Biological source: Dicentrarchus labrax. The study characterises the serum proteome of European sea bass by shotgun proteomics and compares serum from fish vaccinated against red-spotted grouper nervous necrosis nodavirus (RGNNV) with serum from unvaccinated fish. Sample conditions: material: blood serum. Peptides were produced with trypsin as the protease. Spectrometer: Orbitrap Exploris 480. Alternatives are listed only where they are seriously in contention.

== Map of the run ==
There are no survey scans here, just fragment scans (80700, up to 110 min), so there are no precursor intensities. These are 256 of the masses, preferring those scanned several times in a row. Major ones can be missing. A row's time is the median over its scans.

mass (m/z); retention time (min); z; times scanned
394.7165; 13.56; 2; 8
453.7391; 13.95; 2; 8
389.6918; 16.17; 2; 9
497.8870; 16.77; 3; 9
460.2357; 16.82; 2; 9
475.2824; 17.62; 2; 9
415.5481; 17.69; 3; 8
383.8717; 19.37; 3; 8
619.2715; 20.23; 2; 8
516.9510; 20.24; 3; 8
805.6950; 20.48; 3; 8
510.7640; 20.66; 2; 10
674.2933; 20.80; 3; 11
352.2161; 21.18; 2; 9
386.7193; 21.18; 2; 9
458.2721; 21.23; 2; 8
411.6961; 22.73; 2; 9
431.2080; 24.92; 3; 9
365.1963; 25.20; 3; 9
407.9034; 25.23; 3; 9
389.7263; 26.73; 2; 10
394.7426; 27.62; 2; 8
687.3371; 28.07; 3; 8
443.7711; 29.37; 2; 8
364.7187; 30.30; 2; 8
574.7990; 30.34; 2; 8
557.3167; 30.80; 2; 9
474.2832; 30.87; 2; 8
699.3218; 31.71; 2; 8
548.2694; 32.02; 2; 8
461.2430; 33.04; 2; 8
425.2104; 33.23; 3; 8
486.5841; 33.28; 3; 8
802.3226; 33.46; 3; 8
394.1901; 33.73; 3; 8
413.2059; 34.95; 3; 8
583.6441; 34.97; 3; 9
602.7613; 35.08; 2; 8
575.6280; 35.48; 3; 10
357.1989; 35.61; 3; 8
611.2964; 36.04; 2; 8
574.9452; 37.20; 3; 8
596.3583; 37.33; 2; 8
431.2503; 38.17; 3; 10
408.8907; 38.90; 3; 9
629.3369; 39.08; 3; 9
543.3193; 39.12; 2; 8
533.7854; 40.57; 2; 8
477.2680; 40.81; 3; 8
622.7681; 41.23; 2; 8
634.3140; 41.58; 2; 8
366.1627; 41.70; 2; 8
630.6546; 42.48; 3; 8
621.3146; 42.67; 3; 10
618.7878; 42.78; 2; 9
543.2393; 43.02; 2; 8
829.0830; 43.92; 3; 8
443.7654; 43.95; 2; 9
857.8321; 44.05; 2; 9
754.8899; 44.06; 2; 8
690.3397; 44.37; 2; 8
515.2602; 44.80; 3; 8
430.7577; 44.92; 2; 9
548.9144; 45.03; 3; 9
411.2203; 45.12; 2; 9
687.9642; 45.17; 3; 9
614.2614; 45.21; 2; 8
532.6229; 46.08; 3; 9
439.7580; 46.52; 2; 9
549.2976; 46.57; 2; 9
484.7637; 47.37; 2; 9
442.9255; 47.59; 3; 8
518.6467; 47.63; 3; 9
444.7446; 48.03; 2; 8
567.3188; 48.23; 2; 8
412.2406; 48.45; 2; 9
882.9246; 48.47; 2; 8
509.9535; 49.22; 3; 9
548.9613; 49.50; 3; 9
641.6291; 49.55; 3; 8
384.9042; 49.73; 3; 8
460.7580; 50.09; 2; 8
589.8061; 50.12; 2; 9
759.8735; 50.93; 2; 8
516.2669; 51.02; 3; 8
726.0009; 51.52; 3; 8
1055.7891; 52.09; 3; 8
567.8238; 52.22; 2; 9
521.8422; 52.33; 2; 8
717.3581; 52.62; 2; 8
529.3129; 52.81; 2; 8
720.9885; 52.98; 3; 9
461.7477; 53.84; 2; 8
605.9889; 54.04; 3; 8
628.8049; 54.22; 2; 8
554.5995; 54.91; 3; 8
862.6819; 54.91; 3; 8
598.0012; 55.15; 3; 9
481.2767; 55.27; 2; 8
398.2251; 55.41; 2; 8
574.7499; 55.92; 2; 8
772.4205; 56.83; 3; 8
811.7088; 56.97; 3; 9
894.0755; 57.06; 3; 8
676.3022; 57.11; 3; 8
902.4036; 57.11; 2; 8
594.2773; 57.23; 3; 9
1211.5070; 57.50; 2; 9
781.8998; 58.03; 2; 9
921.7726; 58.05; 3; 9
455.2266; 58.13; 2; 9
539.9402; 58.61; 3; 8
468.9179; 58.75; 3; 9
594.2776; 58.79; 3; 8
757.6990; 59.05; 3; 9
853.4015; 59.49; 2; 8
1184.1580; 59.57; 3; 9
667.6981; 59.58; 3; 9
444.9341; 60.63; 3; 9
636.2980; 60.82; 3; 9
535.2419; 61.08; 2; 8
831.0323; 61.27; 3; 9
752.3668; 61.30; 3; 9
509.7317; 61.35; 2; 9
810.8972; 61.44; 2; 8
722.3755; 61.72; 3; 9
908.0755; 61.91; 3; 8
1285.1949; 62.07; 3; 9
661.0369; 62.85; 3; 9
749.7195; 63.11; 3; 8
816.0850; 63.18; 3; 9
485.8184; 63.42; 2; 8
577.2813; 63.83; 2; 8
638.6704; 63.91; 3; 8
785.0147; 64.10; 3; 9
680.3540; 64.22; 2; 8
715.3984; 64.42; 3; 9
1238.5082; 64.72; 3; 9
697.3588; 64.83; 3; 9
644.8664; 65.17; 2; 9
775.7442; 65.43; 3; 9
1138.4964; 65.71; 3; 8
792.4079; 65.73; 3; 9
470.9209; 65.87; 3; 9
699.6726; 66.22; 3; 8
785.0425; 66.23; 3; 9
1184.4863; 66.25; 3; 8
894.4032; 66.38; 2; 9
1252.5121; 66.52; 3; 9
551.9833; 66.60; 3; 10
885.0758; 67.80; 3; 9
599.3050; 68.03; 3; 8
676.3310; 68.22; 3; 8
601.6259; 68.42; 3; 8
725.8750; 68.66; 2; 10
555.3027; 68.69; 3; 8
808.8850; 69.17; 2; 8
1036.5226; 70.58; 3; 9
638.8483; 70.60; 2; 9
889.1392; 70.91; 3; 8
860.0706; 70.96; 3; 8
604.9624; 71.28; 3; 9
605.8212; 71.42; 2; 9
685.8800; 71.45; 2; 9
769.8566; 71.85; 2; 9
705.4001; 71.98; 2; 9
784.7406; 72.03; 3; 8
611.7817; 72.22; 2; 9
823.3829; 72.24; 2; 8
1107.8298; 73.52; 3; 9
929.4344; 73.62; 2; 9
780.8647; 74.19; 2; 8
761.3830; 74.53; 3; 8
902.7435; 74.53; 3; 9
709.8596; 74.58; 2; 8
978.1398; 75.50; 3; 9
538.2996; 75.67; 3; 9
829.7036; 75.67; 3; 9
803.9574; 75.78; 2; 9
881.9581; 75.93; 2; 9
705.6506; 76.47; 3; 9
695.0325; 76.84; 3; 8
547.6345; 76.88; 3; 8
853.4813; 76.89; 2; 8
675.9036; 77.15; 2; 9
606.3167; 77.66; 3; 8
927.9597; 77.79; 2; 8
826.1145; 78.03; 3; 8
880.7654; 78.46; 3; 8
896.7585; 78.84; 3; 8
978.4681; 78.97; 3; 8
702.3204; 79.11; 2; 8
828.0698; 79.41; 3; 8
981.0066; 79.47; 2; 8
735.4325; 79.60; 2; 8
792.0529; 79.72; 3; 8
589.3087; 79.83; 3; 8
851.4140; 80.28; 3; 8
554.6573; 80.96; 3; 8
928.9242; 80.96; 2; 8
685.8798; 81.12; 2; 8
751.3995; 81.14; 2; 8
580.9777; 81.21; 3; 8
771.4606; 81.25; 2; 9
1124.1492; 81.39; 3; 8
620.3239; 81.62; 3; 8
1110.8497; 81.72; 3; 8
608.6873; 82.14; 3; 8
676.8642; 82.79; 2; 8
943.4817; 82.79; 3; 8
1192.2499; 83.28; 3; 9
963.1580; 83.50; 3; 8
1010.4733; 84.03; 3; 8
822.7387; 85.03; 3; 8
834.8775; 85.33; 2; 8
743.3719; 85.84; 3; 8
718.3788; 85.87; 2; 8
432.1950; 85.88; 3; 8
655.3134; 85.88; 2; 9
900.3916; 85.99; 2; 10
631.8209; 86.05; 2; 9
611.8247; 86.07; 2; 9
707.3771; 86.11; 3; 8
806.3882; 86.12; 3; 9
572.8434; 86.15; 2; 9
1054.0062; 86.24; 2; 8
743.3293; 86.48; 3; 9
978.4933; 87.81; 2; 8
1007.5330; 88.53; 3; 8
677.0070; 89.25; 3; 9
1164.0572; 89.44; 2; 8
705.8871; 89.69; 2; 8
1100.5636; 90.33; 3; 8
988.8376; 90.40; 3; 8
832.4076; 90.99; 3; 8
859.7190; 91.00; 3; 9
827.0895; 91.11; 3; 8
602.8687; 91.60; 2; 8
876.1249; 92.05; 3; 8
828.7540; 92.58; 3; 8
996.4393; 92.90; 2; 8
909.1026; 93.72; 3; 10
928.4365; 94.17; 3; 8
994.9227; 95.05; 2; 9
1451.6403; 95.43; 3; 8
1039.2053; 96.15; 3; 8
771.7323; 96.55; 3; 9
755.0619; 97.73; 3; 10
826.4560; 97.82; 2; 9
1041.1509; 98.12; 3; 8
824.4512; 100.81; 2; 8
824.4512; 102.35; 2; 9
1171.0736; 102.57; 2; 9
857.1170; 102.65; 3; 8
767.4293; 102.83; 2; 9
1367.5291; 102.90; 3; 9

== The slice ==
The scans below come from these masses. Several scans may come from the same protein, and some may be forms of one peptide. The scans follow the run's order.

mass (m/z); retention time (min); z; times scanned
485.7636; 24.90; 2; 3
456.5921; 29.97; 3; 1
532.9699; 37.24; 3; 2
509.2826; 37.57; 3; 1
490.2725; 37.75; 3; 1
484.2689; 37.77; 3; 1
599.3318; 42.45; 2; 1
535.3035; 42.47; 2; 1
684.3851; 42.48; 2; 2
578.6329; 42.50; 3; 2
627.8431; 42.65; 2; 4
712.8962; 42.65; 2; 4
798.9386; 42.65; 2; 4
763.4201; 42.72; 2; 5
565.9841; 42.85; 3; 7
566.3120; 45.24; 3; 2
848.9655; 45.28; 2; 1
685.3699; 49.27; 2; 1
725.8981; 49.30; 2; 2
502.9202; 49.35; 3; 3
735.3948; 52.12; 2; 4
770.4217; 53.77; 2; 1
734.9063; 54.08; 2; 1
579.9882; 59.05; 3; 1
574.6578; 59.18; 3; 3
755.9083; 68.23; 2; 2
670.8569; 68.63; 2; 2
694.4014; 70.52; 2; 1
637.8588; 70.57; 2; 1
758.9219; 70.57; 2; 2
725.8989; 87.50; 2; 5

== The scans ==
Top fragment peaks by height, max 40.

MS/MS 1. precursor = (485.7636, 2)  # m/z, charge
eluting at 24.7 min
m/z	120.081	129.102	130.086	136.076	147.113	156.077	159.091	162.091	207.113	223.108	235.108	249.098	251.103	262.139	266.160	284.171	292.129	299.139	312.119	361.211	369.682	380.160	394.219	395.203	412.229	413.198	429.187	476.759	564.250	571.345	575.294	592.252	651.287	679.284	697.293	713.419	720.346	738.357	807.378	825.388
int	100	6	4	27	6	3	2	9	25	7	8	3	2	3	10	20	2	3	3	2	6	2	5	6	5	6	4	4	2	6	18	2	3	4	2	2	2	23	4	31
Explained peaks: 147.113 (y1 +K); 262.139 (y2 +D); 361.211 (y3 +V); 571.345 (y5 +PL); 713.419 (y7 +AA); 129.102 (y1-H2O); 130.086 (y1-NH3); 312.119 (b3-NH3); 476.759 (p-H2O^2+)
Shortlist:
* QEAAPLVDK	fairly high

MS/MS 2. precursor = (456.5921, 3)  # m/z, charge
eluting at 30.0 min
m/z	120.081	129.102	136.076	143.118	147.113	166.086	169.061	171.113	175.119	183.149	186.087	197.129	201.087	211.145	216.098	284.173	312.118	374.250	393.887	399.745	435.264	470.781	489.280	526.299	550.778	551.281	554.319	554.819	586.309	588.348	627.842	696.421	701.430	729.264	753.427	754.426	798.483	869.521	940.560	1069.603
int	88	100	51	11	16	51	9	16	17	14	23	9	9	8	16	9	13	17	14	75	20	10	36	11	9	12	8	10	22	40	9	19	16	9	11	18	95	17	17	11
Explained peaks: 175.119 (y1 +R); 374.250 (y3 +KA); 489.280 (y4 +D); 588.348 (y5 +V); 701.430 (y6 +L); 798.483 (y7 +P); 399.745 (y7^2+); 869.521 (y8 +A); 435.264 (y8^2+); 940.560 (y9 +A); 470.781 (y9^2+); 1069.603 (y10 +E); 627.842 (y12^2+ +GQ); 171.113 (b2 +LG); 526.299 (y10-H2O^2+); 143.118 (a2); 183.149 (int. PL-CO); 186.087 (int. GQ); 201.087 (int. EA); 211.145 (int. PL)
Shortlist:
* LGQEAAPLVDKAR	high

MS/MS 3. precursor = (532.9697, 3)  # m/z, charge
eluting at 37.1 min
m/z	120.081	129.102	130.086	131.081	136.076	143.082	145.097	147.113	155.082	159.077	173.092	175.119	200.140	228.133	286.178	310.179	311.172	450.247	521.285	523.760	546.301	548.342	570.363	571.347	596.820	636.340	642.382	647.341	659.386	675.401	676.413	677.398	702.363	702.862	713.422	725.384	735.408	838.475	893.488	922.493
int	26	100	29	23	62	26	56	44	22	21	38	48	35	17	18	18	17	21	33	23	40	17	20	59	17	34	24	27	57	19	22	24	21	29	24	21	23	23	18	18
Compared with scan 1, the neutral mass is about 626.37 Da heavier. Recurring here: scan 1's y1, y5 and y7.
Explained peaks: 147.113 (y1 +K); 571.347 (y5); 286.178 (y5^2+); 642.382 (y6 +A); 713.422 (y7 +A); 570.363 (b6); 129.102 (y1-H2O); 130.086 (y1-NH3); 659.386 (b14-H2O^2+); 228.133 (int. GLG)
Shortlist:
* KVATGLGQEAAPLVDK	fairly high

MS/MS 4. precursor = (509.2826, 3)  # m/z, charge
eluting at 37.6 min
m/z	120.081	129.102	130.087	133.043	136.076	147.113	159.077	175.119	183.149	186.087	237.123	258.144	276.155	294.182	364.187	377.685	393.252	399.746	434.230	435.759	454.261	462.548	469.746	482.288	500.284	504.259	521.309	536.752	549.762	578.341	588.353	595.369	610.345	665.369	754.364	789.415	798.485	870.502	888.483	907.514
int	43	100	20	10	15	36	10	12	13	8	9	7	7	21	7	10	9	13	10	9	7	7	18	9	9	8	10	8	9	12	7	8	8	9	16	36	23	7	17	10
Against scan 2, the neutral mass is about 158.07 Da heavier. Shared peaks include that scan's y1, y5, y7 and y7^2+.
Explained peaks: 175.119 (y1 +R); 588.353 (y5); 798.485 (y7 +PL); 399.746 (y7^2+); 159.077 (b2 +TG)
Shortlist:
* TGLGQEAAPLVDKAR	medium

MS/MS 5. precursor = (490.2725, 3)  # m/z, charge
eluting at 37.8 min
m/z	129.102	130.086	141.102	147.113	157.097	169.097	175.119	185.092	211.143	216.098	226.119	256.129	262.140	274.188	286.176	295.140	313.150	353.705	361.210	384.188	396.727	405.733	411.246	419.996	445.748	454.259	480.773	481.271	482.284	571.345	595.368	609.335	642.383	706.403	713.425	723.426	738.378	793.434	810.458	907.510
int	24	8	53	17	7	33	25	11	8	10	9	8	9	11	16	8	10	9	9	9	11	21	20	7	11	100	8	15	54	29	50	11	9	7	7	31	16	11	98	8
Relative to scan 3, the neutral mass is about 128.09 Da lighter. Recurring here: scan 3's y1, y5, y5^2+, y6 and y7.
Explained peaks: 147.113 (y1 +K); 262.140 (y2 +D); 361.210 (y3 +V); 571.345 (y5 +PL); 286.176 (y5^2+); 642.383 (y6 +A); 713.425 (y7 +A); 129.102 (y1-H2O); 130.086 (y1-NH3); 609.335 (b7-H2O); 738.378 (b8-H2O)
Shortlist:
* VATGLGQEAAPLVDK	fairly high

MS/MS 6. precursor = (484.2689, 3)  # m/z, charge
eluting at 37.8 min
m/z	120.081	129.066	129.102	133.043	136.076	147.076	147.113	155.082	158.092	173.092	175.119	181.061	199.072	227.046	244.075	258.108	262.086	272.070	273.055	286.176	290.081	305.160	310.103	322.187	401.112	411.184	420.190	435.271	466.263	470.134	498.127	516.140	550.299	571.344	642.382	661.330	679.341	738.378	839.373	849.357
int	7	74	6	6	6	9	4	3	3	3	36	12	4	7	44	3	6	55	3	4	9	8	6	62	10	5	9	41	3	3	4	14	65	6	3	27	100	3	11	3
Explained peaks: 147.113 (y1 +K); 571.344 (y5); 286.176 (y5^2+); 642.382 (y6 +A); 738.378 (b8); 129.102 (y1-H2O)
Shortlist:
* VAT(-18.01)GLGQEAAPLVDK	very low
* VATGLGQE(-18.01)AAPLVDK	very low
Same sequence; the site is what is uncertain.

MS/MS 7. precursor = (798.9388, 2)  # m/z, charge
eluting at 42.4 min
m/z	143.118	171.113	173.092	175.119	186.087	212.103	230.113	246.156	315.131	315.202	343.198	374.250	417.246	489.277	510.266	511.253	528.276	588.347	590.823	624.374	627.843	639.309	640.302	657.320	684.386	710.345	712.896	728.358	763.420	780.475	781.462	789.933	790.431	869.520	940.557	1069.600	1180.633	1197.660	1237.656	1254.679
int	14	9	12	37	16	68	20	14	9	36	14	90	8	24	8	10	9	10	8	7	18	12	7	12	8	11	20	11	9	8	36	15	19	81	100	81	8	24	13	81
Relative to scan 2, the neutral mass is about 229.11 Da heavier. The peaks in common include that scan's y1, y3, y4, y5, y8, y9, y10 and y12^2+.
Explained peaks: 175.119 (y1 +R); 246.156 (y2 +A); 374.250 (y3 +K); 489.277 (y4 +D); 588.347 (y5 +V); 869.520 (y8 +APL); 940.557 (y9 +A); 1069.600 (y10 +E); 1197.660 (y11 +Q); 1254.679 (y12 +G); 627.843 (y12^2+); 684.386 (y13^2+ +L); 712.896 (y14^2+ +G); 763.420 (y15^2+ +T); 173.092 (b2 +AT); 230.113 (b3 +G); 343.198 (b4 +L); 528.276 (b6 +GQ); 657.320 (b7 +E); 728.358 (b8 +A); 780.475 (y7-H2O); 781.462 (y7-NH3); 1180.633 (y11-NH3); 590.823 (y11-NH3^2+); 1237.656 (y12-NH3); 212.103 (b3-H2O); 510.266 (b6-H2O); 511.253 (b6-NH3); 639.309 (b7-H2O); 710.345 (b8-H2O); 315.202 (a4); 789.933 (p-H2O^2+); 790.431 (p-NH3^2+); 143.118 (int. GL-CO); 171.113 (int. GL); 186.087 (int. GQ); 315.131 (int. GQE); 624.374 (int. PLVDKA)
Shortlist:
* ATGLGQEAAPLVDKAR	high

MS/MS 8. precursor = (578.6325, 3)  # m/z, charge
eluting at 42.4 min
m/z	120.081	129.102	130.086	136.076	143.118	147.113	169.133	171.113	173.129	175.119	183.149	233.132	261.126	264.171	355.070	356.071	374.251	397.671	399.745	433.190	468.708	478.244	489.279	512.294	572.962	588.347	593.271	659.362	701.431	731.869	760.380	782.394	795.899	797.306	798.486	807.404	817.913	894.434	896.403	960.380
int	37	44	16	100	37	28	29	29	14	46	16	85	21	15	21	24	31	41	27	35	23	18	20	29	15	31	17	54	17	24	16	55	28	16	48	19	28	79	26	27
Relative to scan 7, the neutral mass is about 137.01 Da heavier. Shared peaks include that scan's y1, y3, y4 and y5.
Explained peaks: 175.119 (y1 +R); 374.251 (y3 +KA); 489.279 (y4 +D); 588.347 (y5 +V); 701.431 (y6 +L); 798.486 (y7 +P); 399.745 (y7^2+); 731.869 (y14^2+); 782.394 (y15^2+ +T); 817.913 (y16^2+ +A); 171.113 (b2 +VA); 143.118 (a2); 572.962 (p-NH3^3+)
Shortlist:
* VATGLGQEAAPLVDKAR + a calcium ion in place of two protons (+37.947 Da) (site open)	fairly high

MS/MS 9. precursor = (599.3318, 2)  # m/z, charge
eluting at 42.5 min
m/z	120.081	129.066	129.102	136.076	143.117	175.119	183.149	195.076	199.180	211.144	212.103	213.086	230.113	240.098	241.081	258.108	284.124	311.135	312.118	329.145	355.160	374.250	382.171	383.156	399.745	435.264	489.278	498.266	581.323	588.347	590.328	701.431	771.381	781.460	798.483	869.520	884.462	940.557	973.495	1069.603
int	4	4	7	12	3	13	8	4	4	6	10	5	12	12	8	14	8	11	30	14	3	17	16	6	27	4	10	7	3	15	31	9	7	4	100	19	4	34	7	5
Relative to scan 2, this peptide measures about 170.11 Da lighter. The peaks in common include that scan's y5, y6, y7, y7^2+, y8, y8^2+, y9 and y10.
Explained peaks: 175.119 (y1 +R); 374.250 (y3 +KA); 489.278 (y4 +D); 588.347 (y5 +V); 701.431 (y6 +L); 798.483 (y7 +P); 399.745 (y7^2+); 869.520 (y8 +A); 435.264 (y8^2+); 940.557 (y9 +A); 1069.603 (y10 +E); 258.108 (b2 +QE); 329.145 (b3 +A); 781.460 (y7-NH3); 240.098 (b2-H2O); 241.081 (b2-NH3); 311.135 (b3-H2O); 312.118 (b3-NH3); 382.171 (b4-H2O); 383.156 (b4-NH3); 230.113 (a2); 590.328 (p-H2O^2+); 183.149 (int. PL-CO); 211.144 (int. PL)
Shortlist:
* QEAAPLVDKAR	high

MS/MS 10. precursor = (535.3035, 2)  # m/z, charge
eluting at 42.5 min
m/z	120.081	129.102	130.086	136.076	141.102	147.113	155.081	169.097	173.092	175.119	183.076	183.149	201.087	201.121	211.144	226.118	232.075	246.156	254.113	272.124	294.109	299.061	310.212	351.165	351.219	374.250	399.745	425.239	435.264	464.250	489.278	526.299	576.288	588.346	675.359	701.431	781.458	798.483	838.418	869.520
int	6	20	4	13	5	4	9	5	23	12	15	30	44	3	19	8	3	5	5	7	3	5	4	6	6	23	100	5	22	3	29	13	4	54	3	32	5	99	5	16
Compared with scan 9, this peptide measures about 128.06 Da lighter. The peaks in common include scan 9's y3, y4, y5, y6, y7, y7^2+, y8 and y8^2+. Moved by the same mass: that scan's b3 to 201.087 (b2 here).
Explained peaks: 175.119 (y1 +R); 246.156 (y2 +A); 374.250 (y3 +K); 489.278 (y4 +D); 588.346 (y5 +V); 701.431 (y6 +L); 351.219 (y6^2+); 798.483 (y7 +P); 399.745 (y7^2+); 869.520 (y8 +A); 435.264 (y8^2+); 201.087 (b2 +EA); 272.124 (b3 +A); 781.458 (y7-NH3); 183.076 (b2-H2O); 254.113 (b3-H2O); 351.165 (b4-H2O); 464.250 (b5-H2O); 173.092 (a2); 526.299 (p-H2O^2+); 141.102 (int. AP-CO); 169.097 (int. AP); 183.149 (int. PL-CO); 211.144 (int. PL); 310.212 (int. PLV); 425.239 (int. PLVD)
Shortlist:
* EAAPLVDKAR	high

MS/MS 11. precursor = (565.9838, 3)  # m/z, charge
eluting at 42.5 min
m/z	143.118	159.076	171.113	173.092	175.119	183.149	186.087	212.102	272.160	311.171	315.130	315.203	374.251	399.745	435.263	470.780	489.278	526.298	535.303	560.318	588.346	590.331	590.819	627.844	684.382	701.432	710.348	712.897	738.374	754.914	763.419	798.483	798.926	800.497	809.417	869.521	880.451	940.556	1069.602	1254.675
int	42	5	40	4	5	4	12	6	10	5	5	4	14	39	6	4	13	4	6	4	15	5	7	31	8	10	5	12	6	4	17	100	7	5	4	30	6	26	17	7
Compared with scan 8, this peptide measures about 37.95 Da lighter. The peaks in common include that scan's b2, y1, y3, y4, y5, y6, y7 and y7^2+. Shifted by that mass, divided by the ion's charge: scan 8's y14^2+ to 712.897, y15^2+ to 763.419.
Explained peaks: 175.119 (y1 +R); 374.251 (y3 +KA); 489.278 (y4 +D); 588.346 (y5 +V); 701.432 (y6 +L); 798.483 (y7 +P); 399.745 (y7^2+); 869.521 (y8 +A); 435.263 (y8^2+); 940.556 (y9 +A); 470.780 (y9^2+); 1069.602 (y10 +E); 535.303 (y10^2+); 1254.675 (y12 +GQ); 627.844 (y12^2+); 684.382 (y13^2+ +L); 712.897 (y14^2+ +G); 763.419 (y15^2+ +T); 171.113 (b2 +VA); 272.160 (b3 +T); 526.298 (y10-H2O^2+); 590.331 (y11-H2O^2+); 590.819 (y11-NH3^2+); 311.171 (b4-H2O); 738.374 (b8-H2O); 809.417 (b9-H2O); 880.451 (b10-H2O); 143.118 (a2); 159.076 (int. TG); 173.092 (int. AT); 186.087 (int. GQ); 315.130 (int. GQE)
Shortlist:
* VATGLGQEAAPLVDKAR	high

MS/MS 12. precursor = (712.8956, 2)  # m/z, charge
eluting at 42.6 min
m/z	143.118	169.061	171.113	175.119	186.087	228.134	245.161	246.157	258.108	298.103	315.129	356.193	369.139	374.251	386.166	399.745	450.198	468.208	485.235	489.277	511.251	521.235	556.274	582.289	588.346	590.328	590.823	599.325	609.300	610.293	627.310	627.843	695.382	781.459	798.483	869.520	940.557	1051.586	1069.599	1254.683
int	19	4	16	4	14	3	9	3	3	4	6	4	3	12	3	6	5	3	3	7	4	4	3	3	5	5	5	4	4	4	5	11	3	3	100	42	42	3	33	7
Compared with scan 2, the neutral mass is about 57.02 Da heavier. Recurring here: that scan's y4, y5, y7, y7^2+, y8, y9, y10 and y12^2+. Moved by the same mass: that scan's b2 to 228.134 (b3 here).
Explained peaks: 175.119 (y1 +R); 246.157 (y2 +A); 374.251 (y3 +K); 489.277 (y4 +D); 588.346 (y5 +V); 798.483 (y7 +PL); 399.745 (y7^2+); 869.520 (y8 +A); 940.557 (y9 +A); 1069.599 (y10 +E); 1254.683 (y12 +GQ); 627.843 (y12^2+); 171.113 (b2 +GL); 228.134 (b3 +G); 356.193 (b4 +Q); 485.235 (b5 +E); 556.274 (b6 +A); 627.310 (b7 +A); 590.328 (b12^2+); 781.459 (y7-NH3); 1051.586 (y10-H2O); 590.823 (y11-NH3^2+); 468.208 (b5-NH3); 609.300 (b7-H2O); 143.118 (a2); 186.087 (int. GQ); 258.108 (int. QE); 315.129 (int. GQE); 386.166 (int. GQEA)
Shortlist:
* GLGQEAAPLVDKAR	high

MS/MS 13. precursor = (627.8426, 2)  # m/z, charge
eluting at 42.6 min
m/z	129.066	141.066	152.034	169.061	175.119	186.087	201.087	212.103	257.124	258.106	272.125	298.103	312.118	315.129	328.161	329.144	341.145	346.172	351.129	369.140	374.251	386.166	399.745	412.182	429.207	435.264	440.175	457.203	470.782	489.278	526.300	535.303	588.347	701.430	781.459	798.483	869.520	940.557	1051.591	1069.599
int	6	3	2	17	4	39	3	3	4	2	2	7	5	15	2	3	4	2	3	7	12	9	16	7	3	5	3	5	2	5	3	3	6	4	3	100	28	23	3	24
Compared with scan 9, this peptide measures about 57.02 Da heavier. Shared peaks include that scan's y5, y6, y7, y7^2+, y8, y8^2+, y9 and y10. Shifted by that mass: that scan's b2 to 315.129 (b3 here), b3 to 386.166 (b4 here).
Explained peaks: 175.119 (y1 +R); 374.251 (y3 +KA); 489.278 (y4 +D); 588.347 (y5 +V); 701.430 (y6 +L); 798.483 (y7 +P); 399.745 (y7^2+); 869.520 (y8 +A); 435.264 (y8^2+); 940.557 (y9 +A); 470.782 (y9^2+); 1069.599 (y10 +E); 535.303 (y10^2+); 186.087 (b2 +GQ); 315.129 (b3 +E); 386.166 (b4 +A); 457.203 (b5 +A); 781.459 (y7-NH3); 1051.591 (y10-H2O); 526.300 (y10-H2O^2+); 169.061 (b2-NH3); 298.103 (b3-NH3); 369.140 (b4-NH3); 440.175 (b5-NH3); 429.207 (a5); 201.087 (int. EA); 258.106 (int. QE); 272.125 (int. EAA); 329.144 (int. QEA)
Shortlist:
* GQEAAPLVDKAR	high

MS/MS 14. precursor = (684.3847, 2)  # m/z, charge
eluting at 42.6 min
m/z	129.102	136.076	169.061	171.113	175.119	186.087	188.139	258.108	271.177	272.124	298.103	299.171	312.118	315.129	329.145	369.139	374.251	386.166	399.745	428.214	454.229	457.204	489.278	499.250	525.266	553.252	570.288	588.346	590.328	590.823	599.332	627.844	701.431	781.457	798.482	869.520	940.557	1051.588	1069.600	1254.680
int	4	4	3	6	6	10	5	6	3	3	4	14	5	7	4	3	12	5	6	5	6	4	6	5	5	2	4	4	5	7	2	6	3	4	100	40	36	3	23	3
Same neutral mass as scan 2, in a different charge state, but 13 min later. The peaks in common include that scan's y5, y6, y7, y7^2+, y8, y9, y10 and y12^2+.
Explained peaks: 175.119 (y1 +R); 374.251 (y3 +KA); 489.278 (y4 +D); 588.346 (y5 +V); 701.431 (y6 +L); 798.482 (y7 +P); 399.745 (y7^2+); 869.520 (y8 +A); 940.557 (y9 +A); 1069.600 (y10 +E); 599.332 (y11^2+ +Q); 1254.680 (y12 +G); 627.844 (y12^2+); 171.113 (b2 +LG); 299.171 (b3 +Q); 428.214 (b4 +E); 499.250 (b5 +A); 570.288 (b6 +A); 781.457 (y7-NH3); 1051.588 (y10-H2O); 590.328 (y11-H2O^2+); 590.823 (y11-NH3^2+); 271.177 (a3); 186.087 (int. GQ); 258.108 (int. QE); 272.124 (int. EAA); 315.129 (int. GQE); 329.145 (int. QEA); 386.166 (int. GQEA)
Shortlist:
* LGQEAAPLVDKAR	high

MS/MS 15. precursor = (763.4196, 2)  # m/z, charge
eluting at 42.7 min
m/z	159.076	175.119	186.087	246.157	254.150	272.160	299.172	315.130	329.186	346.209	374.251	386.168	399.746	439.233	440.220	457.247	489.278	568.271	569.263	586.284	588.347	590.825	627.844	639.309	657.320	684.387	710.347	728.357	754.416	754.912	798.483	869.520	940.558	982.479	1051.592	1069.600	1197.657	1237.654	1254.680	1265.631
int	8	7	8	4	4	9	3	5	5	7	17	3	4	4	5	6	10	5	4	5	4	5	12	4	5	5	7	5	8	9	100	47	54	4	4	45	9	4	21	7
Relative to scan 7, this peptide measures about 71.04 Da lighter. The peaks in common include scan 7's y5, y8, y9, y10, y11, y12, y12^2+ and y13^2+. Shifted by that mass: scan 7's b3 to 159.076 (b2 here), b4 to 272.160 (b3 here), b7 to 586.284 (b6 here), b8 to 657.320 (b7 here).
Explained peaks: 175.119 (y1 +R); 246.157 (y2 +A); 374.251 (y3 +K); 489.278 (y4 +D); 588.347 (y5 +V); 798.483 (y7 +PL); 399.746 (y7^2+); 869.520 (y8 +A); 940.558 (y9 +A); 1069.600 (y10 +E); 1197.657 (y11 +Q); 1254.680 (y12 +G); 627.844 (y12^2+); 684.387 (y13^2+ +L); 159.076 (b2 +TG); 272.160 (b3 +L); 329.186 (b4 +G); 586.284 (b6 +QE); 657.320 (b7 +A); 728.357 (b8 +A); 1051.592 (y10-H2O); 590.825 (y11-NH3^2+); 1237.654 (y12-NH3); 254.150 (b3-H2O); 439.233 (b5-H2O); 568.271 (b6-H2O); 639.309 (b7-H2O); 710.347 (b8-H2O); 754.416 (p-H2O^2+); 754.912 (p-NH3^2+); 186.087 (int. GQ); 299.172 (int. LGQ); 315.130 (int. GQE); 386.168 (int. GQEA)
Shortlist:
* TGLGQEAAPLVDKAR	high

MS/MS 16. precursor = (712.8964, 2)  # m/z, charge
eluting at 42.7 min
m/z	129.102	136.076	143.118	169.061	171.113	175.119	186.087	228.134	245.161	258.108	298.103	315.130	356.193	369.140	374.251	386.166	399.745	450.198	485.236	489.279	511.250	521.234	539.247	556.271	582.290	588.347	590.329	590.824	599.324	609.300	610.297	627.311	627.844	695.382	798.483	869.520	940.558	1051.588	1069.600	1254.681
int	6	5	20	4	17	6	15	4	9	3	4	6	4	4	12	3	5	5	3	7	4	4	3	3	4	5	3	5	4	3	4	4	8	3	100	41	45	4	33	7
Same precursor as scan 12 and at about the same time. The peaks in common include that scan's y5, y7, y7^2+, y8, y9, y10, y12 and y12^2+.
Explained peaks: 175.119 (y1 +R); 374.251 (y3 +KA); 489.279 (y4 +D); 588.347 (y5 +V); 798.483 (y7 +PL); 399.745 (y7^2+); 869.520 (y8 +A); 940.558 (y9 +A); 1069.600 (y10 +E); 1254.681 (y12 +GQ); 627.844 (y12^2+); 171.113 (b2 +GL); 228.134 (b3 +G); 356.193 (b4 +Q); 485.236 (b5 +E); 556.271 (b6 +A); 627.311 (b7 +A); 1051.588 (y10-H2O); 590.824 (y11-NH3^2+); 539.247 (b6-NH3); 609.300 (b7-H2O); 143.118 (a2); 186.087 (int. GQ); 258.108 (int. QE); 315.130 (int. GQE); 386.166 (int. GQEA)
Shortlist:
* GLGQEAAPLVDKAR	high

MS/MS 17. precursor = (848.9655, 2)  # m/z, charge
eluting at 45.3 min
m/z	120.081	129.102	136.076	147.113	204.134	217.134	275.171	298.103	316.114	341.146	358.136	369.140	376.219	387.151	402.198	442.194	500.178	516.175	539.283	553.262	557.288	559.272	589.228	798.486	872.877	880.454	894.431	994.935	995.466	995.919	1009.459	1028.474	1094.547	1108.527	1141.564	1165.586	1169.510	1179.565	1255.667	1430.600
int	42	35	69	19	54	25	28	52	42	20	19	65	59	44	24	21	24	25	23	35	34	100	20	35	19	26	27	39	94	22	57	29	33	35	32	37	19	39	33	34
Explained peaks: 798.486 (y7); 1255.667 (y12)
Shortlist:
* VATGLGQ(+0.98)EAAPLVDKAR	low

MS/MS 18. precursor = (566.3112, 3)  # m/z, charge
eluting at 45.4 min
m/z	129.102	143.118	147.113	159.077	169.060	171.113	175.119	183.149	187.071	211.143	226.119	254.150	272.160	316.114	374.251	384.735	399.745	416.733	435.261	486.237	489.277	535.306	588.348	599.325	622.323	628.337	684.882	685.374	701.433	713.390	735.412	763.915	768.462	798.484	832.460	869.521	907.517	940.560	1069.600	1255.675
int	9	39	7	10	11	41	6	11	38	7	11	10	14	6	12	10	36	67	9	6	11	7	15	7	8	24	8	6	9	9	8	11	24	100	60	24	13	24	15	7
Relative to scan 11, this peptide measures about 0.98 Da heavier. The peaks in common include scan 11's y6, y7, y7^2+, y8, y8^2+, y9, y10 and y10^2+. Shifted by that mass, divided by the ion's charge: scan 11's y12 to 1255.675, y13^2+ to 684.882, y14^2+ to 713.390, y15^2+ to 763.915.
Explained peaks: 175.119 (y1 +R); 374.251 (y3 +KA); 489.277 (y4 +D); 588.348 (y5 +V); 701.433 (y6 +L); 798.484 (y7 +P); 399.745 (y7^2+); 869.521 (y8 +A); 435.261 (y8^2+); 940.560 (y9 +A); 1069.600 (y10 +E); 535.306 (y10^2+); 1255.675 (y12 +GQ(+0.98)); 684.882 (y13^2+ +L); 713.390 (y14^2+ +G); 763.915 (y15^2+ +T); 171.113 (b2 +VA); 272.160 (b3 +T); 628.337 (b7); 254.150 (b3-H2O); 143.118 (a2); 159.077 (int. TG); 183.149 (int. PL-CO); 187.071 (int. GQ(+0.98)); 211.143 (int. PL); 316.114 (int. GQ(+0.98)E)
Shortlist:
* VATGLGQ(+0.98)EAAPLVDKAR	fairly high

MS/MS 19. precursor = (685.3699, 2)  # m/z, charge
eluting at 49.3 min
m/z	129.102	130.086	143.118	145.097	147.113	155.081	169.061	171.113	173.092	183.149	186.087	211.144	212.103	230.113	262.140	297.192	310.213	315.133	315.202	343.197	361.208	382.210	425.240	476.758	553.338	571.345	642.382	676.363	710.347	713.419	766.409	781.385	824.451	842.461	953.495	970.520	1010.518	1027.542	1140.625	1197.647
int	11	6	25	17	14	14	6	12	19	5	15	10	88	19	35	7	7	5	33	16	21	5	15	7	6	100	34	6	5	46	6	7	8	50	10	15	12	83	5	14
Compared with scan 5, this peptide measures about 99.07 Da lighter. Recurring here: scan 5's y1, y2, y3, y5, y6 and y7.
Explained peaks: 147.113 (y1 +K); 262.140 (y2 +D); 361.208 (y3 +V); 571.345 (y5 +PL); 642.382 (y6 +A); 713.419 (y7 +A); 842.461 (y8 +E); 970.520 (y9 +Q); 1027.542 (y10 +G); 1140.625 (y11 +L); 1197.647 (y12 +G); 173.092 (b2 +AT); 230.113 (b3 +G); 343.197 (b4 +L); 129.102 (y1-H2O); 130.086 (y1-NH3); 553.338 (y5-H2O); 824.451 (y8-H2O); 953.495 (y9-NH3); 476.758 (y9-H2O^2+); 1010.518 (y10-NH3); 155.081 (b2-H2O); 212.103 (b3-H2O); 382.210 (b5-H2O); 710.347 (b8-H2O); 781.385 (b9-H2O); 145.097 (a2); 315.202 (a4); 676.363 (p-H2O^2+); 143.118 (int. GL-CO); 171.113 (int. GL); 183.149 (int. PL-CO); 186.087 (int. GQ); 211.144 (int. PL); 310.213 (int. PLV); 425.240 (int. PLVD)
Shortlist:
* ATGLGQEAAPLVDK	high

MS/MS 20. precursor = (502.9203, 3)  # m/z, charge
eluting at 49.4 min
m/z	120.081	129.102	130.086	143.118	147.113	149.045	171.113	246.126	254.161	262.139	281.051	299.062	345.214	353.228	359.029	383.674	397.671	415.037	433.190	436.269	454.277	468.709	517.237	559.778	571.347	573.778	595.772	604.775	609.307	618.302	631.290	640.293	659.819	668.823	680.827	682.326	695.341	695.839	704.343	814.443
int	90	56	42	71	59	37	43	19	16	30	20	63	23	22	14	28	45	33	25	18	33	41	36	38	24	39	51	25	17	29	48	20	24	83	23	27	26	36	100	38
Explained peaks: 147.113 (y1 +K); 262.139 (y2 +D); 571.347 (y5 +PLV); 618.302 (y12^2+); 668.823 (y13^2+ +T); 704.343 (y14^2+ +A); 171.113 (b2 +VA); 129.102 (y1-H2O); 130.086 (y1-NH3); 659.819 (y13-H2O^2+); 695.341 (y14-H2O^2+); 143.118 (a2); 695.839 (y14-H2O^2+ 13C)
Shortlist:
* VATGLGQEAAPLVDK and a calcium ion in place of two protons (+37.947 Da), position not fixed by the fragments	low

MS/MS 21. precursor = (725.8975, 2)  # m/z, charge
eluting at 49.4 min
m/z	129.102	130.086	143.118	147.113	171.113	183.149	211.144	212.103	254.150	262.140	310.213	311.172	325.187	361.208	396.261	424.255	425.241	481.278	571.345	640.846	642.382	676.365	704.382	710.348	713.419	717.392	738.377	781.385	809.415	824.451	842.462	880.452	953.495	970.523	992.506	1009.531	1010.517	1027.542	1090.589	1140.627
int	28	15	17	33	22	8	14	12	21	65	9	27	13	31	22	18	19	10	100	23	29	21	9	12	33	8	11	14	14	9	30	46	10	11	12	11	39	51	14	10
Relative to scan 5, this peptide measures about 18.02 Da lighter. Shared peaks include scan 5's y1, y2, y3, y5, y6 and y7.
Explained peaks: 147.113 (y1 +K); 262.140 (y2 +D); 361.208 (y3 +V); 571.345 (y5 +PL); 642.382 (y6 +A); 713.419 (y7 +A); 842.462 (y8 +E); 970.523 (y9 +Q); 1027.542 (y10 +G); 1140.627 (y11 +L); 640.846 (y13^2+ +T(-18.01)G); 676.365 (y14^2+ +A); 171.113 (b2 +VA); 254.150 (b3 +T(-18.01)); 311.172 (b4 +G); 424.255 (b5 +L); 481.278 (b6 +G); 738.377 (b8 +QE); 809.415 (b9 +A); 880.452 (b10 +A); 1090.589 (b12 +PL); 129.102 (y1-H2O); 130.086 (y1-NH3); 824.451 (y8-H2O); 953.495 (y9-NH3); 1009.531 (y10-H2O); 1010.517 (y10-NH3); 143.118 (a2); 396.261 (a5); 717.392 (p-NH3^2+); 183.149 (int. PL-CO); 211.144 (int. PL); 212.103 (int. AT(-18.01)G); 310.213 (int. PLV); 325.187 (int. AT(-18.01)GL); 425.241 (int. PLVD)
Shortlist:
* VAT(-18.01)GLGQEAAPLVDK	fairly high

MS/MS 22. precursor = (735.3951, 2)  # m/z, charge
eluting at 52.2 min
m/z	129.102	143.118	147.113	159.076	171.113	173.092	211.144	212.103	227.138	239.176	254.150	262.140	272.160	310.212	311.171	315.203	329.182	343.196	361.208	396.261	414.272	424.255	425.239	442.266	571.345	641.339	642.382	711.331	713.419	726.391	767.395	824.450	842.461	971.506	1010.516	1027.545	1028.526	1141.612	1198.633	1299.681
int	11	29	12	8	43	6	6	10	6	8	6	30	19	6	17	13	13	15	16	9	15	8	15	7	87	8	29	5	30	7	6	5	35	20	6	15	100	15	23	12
Against scan 5, this peptide measures about 0.98 Da heavier. Shared peaks include scan 5's y1, y2, y3, y5, y6 and y7.
Explained peaks: 147.113 (y1 +K); 262.140 (y2 +D); 361.208 (y3 +V); 571.345 (y5 +PL); 642.382 (y6 +A); 713.419 (y7 +A); 842.461 (y8 +E); 971.506 (y9 +Q(+0.98)); 1028.526 (y10 +G); 1141.612 (y11 +L); 1198.633 (y12 +G); 1299.681 (y13 +T); 171.113 (b2 +VA); 272.160 (b3 +T); 329.182 (b4 +G); 442.266 (b5 +L); 129.102 (y1-H2O); 343.196 (y3-H2O); 824.450 (y8-H2O); 1010.516 (y10-H2O); 641.339 (y13-H2O^2+); 254.150 (b3-H2O); 311.171 (b4-H2O); 424.255 (b5-H2O); 143.118 (a2); 414.272 (a5); 726.391 (p-H2O^2+); 159.076 (int. TG); 173.092 (int. AT); 211.144 (int. PL); 310.212 (int. PLV); 425.239 (int. PLVD)
Shortlist:
* VATGLGQ(+0.98)EAAPLVDK	high

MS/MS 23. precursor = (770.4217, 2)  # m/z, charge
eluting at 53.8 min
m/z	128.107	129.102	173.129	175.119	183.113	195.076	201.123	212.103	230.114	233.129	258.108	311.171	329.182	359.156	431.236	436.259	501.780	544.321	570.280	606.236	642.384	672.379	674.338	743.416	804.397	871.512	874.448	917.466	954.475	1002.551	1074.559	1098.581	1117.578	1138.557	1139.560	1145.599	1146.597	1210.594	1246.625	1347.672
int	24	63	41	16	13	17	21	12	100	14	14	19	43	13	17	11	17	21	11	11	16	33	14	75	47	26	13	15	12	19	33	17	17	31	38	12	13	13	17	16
Explained peaks: 642.384 (y6); 1098.581 (y11); 329.182 (b4); 201.123 (y2-NH3); 311.171 (b4-H2O)
Shortlist:
* VATGLGQEAAPLVDKA	low

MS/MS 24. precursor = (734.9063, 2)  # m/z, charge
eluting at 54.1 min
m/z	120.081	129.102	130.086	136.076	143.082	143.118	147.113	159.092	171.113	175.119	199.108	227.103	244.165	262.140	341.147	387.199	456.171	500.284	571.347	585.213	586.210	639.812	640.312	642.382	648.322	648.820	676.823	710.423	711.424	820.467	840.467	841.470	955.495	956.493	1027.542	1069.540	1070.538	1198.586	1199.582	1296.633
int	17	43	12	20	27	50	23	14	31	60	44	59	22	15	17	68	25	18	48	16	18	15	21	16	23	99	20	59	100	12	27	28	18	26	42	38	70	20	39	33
Same neutral mass as scan 5, in a different charge state, but 16 min later. Recurring here: that scan's y1, y2, y5 and y6.
Explained peaks: 147.113 (y1 +K); 262.140 (y2 +D); 571.347 (y5 +PLV); 642.382 (y6 +A); 1027.542 (y10); 171.113 (b2 +VA); 129.102 (y1-H2O); 130.086 (y1-NH3); 143.118 (a2); 244.165 (a3)
Shortlist:
* VATGLGQEAAPLVDK	fairly high

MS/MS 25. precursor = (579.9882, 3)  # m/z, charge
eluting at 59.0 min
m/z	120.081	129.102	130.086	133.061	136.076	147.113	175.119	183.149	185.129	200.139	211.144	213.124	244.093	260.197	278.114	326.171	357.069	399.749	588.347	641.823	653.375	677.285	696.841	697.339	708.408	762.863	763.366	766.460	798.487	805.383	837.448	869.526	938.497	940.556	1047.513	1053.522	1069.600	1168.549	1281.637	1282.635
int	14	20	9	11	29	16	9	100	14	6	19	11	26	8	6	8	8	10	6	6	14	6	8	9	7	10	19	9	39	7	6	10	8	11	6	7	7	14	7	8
Explained peaks: 175.119 (y1 +R); 588.347 (y5); 798.487 (y7 +PL); 399.749 (y7^2+); 869.526 (y8 +A); 940.556 (y9 +A); 1069.600 (y10 +E); 213.124 (b2 +(+42.01)-VA); 185.129 (a2)
Shortlist:
* (+42.01)-VATGLGQEAAPLVDKAR	very low

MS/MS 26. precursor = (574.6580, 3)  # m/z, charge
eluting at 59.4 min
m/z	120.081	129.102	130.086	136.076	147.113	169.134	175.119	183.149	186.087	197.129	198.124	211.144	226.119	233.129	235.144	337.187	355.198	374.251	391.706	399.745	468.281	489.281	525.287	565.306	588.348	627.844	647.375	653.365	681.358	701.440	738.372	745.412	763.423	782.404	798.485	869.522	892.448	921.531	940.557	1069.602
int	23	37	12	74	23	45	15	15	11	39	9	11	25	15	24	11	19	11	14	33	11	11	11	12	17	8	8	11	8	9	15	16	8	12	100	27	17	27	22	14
Compared with scan 11, the neutral mass is about 26.02 Da heavier. The peaks in common include scan 11's y6, y7, y7^2+, y8, y9, y10, y12^2+ and y15^2+. Shifted by that mass: that scan's b2 to 197.129.
Explained peaks: 175.119 (y1 +R); 374.251 (y3 +KA); 489.281 (y4 +D); 588.348 (y5 +V); 701.440 (y6 +L); 798.485 (y7 +P); 399.745 (y7^2+); 869.522 (y8 +A); 940.557 (y9 +A); 1069.602 (y10 +E); 627.844 (y12^2+ +GQ); 763.423 (y15^2+ +TGL); 197.129 (b2 +(+26.02)-VA); 355.198 (b4 +TG); 468.281 (b5 +L); 653.365 (b7 +GQ); 782.404 (b8 +E); 337.187 (b4-H2O); 169.134 (a2); 183.149 (int. PL-CO); 186.087 (int. GQ); 211.144 (int. PL)
Shortlist:
* (+26.02)-VATGLGQEAAPLVDKAR	fairly high

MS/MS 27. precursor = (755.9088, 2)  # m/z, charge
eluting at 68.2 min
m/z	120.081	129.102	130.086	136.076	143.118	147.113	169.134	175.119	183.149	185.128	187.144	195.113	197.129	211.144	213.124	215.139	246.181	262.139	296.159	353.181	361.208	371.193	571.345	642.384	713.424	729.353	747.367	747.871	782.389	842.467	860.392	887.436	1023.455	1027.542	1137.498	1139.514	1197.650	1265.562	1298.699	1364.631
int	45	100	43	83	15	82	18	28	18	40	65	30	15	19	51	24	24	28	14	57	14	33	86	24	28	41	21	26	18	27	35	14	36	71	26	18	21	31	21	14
Relative to scan 24, this peptide measures about 42.01 Da heavier. Shared peaks include that scan's y1, y2, y5, y6 and y10. Shifted by that mass: scan 24's b2 to 213.124.
Explained peaks: 147.113 (y1 +K); 262.139 (y2 +D); 361.208 (y3 +V); 571.345 (y5 +PL); 642.384 (y6 +A); 713.424 (y7 +A); 842.467 (y8 +E); 1027.542 (y10 +GQ); 1197.650 (y12 +GL); 1298.699 (y13 +T); 213.124 (b2 +(+42.01)-VA); 371.193 (b4 +TG); 129.102 (y1-H2O); 130.086 (y1-NH3); 195.113 (b2-H2O); 296.159 (b3-H2O); 353.181 (b4-H2O); 185.128 (a2); 183.149 (int. PL-CO); 211.144 (int. PL)
Shortlist:
* (+42.01)-VATGLGQEAAPLVDK	fairly high

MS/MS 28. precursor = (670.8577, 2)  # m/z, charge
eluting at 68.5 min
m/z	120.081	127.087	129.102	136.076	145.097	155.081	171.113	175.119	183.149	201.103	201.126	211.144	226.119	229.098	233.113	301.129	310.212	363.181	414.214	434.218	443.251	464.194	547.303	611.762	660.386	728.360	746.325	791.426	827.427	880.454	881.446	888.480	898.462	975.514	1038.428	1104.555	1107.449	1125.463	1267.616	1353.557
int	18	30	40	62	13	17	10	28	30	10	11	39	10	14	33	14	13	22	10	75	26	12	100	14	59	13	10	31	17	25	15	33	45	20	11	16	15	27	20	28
Relative to scan 11, this peptide measures about 355.23 Da lighter. Recurring here: that scan's b2. Moved by the same mass: that scan's y5 to 233.113 (y2 here), y7 to 443.251 (y4 here).
Explained peaks: 233.113 (y2 +VD); 443.251 (y4 +PL); 171.113 (b2 +VA); 827.427 (b9); 898.462 (b10 +A); 880.454 (b10-H2O)
Shortlist:
* VATGLGQEAAPLVD	medium

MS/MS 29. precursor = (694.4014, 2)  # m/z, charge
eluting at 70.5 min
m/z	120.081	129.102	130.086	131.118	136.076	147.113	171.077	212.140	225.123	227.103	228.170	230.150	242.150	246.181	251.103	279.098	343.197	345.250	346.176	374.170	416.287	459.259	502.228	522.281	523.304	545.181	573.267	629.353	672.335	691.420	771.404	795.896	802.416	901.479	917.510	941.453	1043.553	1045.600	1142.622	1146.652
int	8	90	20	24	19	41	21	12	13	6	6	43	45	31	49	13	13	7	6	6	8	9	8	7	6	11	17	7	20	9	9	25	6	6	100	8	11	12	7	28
Explained peaks: 147.113 (y1 +K); 246.181 (y2 +V); 345.250 (y3 +V); 416.287 (y4 +A); 691.420 (y6 +FQ); 917.510 (y8 +PE); 459.259 (y8^2+); 1045.600 (y9 +K); 523.304 (y9^2+); 1146.652 (y10 +T); 242.150 (b2 +LQ); 343.197 (b3 +T); 1043.553 (b9); 522.281 (b9^2+); 1142.622 (b10 +V); 129.102 (y1-H2O); 130.086 (y1-NH3); 228.170 (y2-H2O); 225.123 (b2-NH3); 212.140 (int. TK-H2O); 227.103 (int. PE); 230.150 (int. TK); 374.170 (int. PEF); 502.228 (int. PEFQ); 573.267 (int. PEFQA); 672.335 (int. PEFQAV); 120.081 (immonium F)
Shortlist:
* LQTKPEFQAVVK	high

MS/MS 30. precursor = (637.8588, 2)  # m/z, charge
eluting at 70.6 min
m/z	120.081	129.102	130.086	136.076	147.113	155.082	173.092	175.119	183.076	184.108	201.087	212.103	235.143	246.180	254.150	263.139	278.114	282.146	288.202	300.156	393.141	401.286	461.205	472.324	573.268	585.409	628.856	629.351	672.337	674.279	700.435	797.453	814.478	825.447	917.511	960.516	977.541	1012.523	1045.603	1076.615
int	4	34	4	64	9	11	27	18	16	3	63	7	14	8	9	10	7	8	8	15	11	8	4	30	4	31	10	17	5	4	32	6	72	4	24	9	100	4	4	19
Relative to scan 29, this peptide measures about 113.09 Da lighter. Shared peaks include that scan's y1, y2, y8 and y9.
Explained peaks: 147.113 (y1 +K); 246.180 (y2 +V); 917.511 (y8); 1045.603 (y9 +K); 129.102 (y1-H2O); 130.086 (y1-NH3); 212.103 (b2-H2O); 1012.523 (b9-NH3); 628.856 (p-H2O^2+); 629.351 (p-NH3^2+); 120.081 (immonium F)
Shortlist:
* QTKPEFQAVVK	fairly high

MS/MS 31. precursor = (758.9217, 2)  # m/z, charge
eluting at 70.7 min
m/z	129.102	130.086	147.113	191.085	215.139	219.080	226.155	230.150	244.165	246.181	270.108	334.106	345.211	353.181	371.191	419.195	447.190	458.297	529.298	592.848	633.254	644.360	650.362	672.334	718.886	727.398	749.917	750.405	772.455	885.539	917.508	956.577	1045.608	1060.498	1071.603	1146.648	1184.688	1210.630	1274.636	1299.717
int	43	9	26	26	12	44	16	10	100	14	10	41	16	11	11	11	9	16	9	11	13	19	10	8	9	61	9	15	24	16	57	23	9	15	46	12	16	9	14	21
Relative to scan 29, this peptide measures about 129.04 Da heavier. The peaks in common include scan 29's y1, y2, y8, y9 and y10. Shifted by that mass: scan 29's b2 to 371.191 (b3 here).
Explained peaks: 147.113 (y1 +K); 246.181 (y2 +V); 917.508 (y8); 1045.608 (y9 +K); 1146.648 (y10 +T); 371.191 (b3 +ELQ); 129.102 (y1-H2O); 130.086 (y1-NH3); 353.181 (b3-H2O); 215.139 (a2); 749.917 (p-H2O^2+); 750.405 (p-NH3^2+); 672.334 (int. PEFQAV)
Shortlist:
* ELQTKPEFQAVVK	fairly high

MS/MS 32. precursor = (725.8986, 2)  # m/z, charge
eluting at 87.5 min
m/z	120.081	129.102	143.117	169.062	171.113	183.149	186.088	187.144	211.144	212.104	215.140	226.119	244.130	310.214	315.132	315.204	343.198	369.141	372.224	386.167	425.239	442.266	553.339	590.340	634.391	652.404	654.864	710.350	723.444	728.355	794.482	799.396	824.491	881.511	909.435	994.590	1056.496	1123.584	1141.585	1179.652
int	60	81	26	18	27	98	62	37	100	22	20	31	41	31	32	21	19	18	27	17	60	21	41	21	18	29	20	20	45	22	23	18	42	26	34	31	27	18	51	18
Explained peaks: nothing assigned
Shortlist: unidentified

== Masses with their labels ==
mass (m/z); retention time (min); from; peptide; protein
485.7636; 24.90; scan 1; QEAAPLVDK; apoa2
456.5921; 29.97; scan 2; LGQEAAPLVDKAR; apoa2
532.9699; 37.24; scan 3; KVATGLGQEAAPLVDK; apoa2
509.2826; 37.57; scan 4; TGLGQEAAPLVDKAR (uncertain); apoa2, if the peptide is right
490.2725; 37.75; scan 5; VATGLGQEAAPLVDK; apoa2
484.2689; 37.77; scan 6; VAT(-18.01)GLGQEAAPLVDK (only a guess); apoa2, if the peptide is right
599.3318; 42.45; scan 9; QEAAPLVDKAR; apoa2
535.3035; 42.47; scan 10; EAAPLVDKAR; apoa2
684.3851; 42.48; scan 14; LGQEAAPLVDKAR; apoa2
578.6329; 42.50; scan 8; VATGLGQEAAPLVDKAR plus a calcium ion in place of two protons (+37.947 Da), site not determined; apoa2
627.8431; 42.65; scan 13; GQEAAPLVDKAR; apoa2
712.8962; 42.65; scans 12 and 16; GLGQEAAPLVDKAR; apoa2
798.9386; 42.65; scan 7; ATGLGQEAAPLVDKAR; apoa2
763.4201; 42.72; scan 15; TGLGQEAAPLVDKAR; apoa2
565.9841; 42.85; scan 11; VATGLGQEAAPLVDKAR; apoa2
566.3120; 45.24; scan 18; VATGLGQ(+0.98)EAAPLVDKAR; apoa2
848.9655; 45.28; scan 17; VATGLGQ(+0.98)EAAPLVDKAR (only a guess); apoa2, if the peptide is right
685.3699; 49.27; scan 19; ATGLGQEAAPLVDK; apoa2
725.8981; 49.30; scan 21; VAT(-18.01)GLGQEAAPLVDK; apoa2
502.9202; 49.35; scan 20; VATGLGQEAAPLVDK with a calcium ion in place of two protons (+37.947 Da); the site is not settled (only a guess); apoa2, if the peptide is right
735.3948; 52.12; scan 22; VATGLGQ(+0.98)EAAPLVDK; apoa2
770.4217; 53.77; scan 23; VATGLGQEAAPLVDKA (uncertain); apoa2, if the peptide is right
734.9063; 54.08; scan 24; VATGLGQEAAPLVDK; apoa2
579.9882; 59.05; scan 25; (+42.01)-VATGLGQEAAPLVDKAR (only a guess); apoa2, if the peptide is right
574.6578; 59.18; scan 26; (+26.02)-VATGLGQEAAPLVDKAR; apoa2
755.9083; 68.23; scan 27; (+42.01)-VATGLGQEAAPLVDK; apoa2
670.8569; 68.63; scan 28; VATGLGQEAAPLVD (uncertain); apoa2, if the peptide is right
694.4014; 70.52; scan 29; LQTKPEFQAVVK; apoa2
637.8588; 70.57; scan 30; QTKPEFQAVVK; apoa2
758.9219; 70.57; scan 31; ELQTKPEFQAVVK; apoa2
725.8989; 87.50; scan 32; unassigned; -

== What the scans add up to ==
- Scans 1, 2, 3, 5, 7, 8, 9, 10, 11, 12, 13, 14, 15, 16, 18, 19, 21, 22, 24, 26, 27, 29, 30 and 31: 15 peptides of Apolipoprotein A-II (apoa2, A0A8C4DAE6). These scans cover residues 77-106 of its 143 residues. Scans 4, 6, 17, 20, 23, 25 and 28 may belong here too.